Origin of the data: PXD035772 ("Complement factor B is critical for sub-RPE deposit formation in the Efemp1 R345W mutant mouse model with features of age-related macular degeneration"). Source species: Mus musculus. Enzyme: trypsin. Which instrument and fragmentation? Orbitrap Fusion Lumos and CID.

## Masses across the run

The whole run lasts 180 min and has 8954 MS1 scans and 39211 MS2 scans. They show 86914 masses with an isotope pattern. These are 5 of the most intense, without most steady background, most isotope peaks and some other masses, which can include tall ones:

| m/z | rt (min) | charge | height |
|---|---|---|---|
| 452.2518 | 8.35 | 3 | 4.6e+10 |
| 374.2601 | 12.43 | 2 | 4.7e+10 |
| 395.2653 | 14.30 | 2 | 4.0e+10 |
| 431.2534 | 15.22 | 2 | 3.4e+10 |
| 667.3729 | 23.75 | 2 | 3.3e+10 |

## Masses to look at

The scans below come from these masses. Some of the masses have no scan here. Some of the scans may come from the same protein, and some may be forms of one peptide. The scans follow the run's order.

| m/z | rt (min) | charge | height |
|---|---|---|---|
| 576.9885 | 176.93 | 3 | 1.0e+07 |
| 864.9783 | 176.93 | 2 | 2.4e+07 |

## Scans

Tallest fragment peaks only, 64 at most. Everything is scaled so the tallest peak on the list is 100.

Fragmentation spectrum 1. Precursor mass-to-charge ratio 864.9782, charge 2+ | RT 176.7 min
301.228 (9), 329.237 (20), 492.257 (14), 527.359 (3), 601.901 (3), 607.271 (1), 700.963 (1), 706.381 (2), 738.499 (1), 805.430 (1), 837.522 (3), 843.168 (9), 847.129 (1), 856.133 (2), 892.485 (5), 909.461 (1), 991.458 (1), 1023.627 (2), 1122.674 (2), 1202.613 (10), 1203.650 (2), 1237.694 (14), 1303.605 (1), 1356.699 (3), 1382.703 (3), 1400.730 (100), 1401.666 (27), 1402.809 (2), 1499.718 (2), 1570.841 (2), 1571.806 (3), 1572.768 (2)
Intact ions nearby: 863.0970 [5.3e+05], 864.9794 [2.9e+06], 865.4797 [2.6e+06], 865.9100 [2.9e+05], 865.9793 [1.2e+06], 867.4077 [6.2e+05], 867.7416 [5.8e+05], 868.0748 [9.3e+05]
Fragment annotation:
1400.73: y13
329.24: b1
1237.69: b10
492.26: y4
1202.61: y11
892.49: y8
527.36: b3
1382.70: y13-H2O
837.52: b6
706.38: y6
1122.67: b9
1023.63: b8
805.43: y7
607.27: y5
Top candidate: [+229.1629]-VPTPNVSVVDLTCR (very strong, 99%)

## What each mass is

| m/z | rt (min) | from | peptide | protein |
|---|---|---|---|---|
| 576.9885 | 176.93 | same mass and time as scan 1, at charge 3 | [+229.1629]-VPTPNVSVVDLTCR | Gapdh (or a close relative) |
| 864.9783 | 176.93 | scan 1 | [+229.1629]-VPTPNVSVVDLTCR | Gapdh (or a close relative) |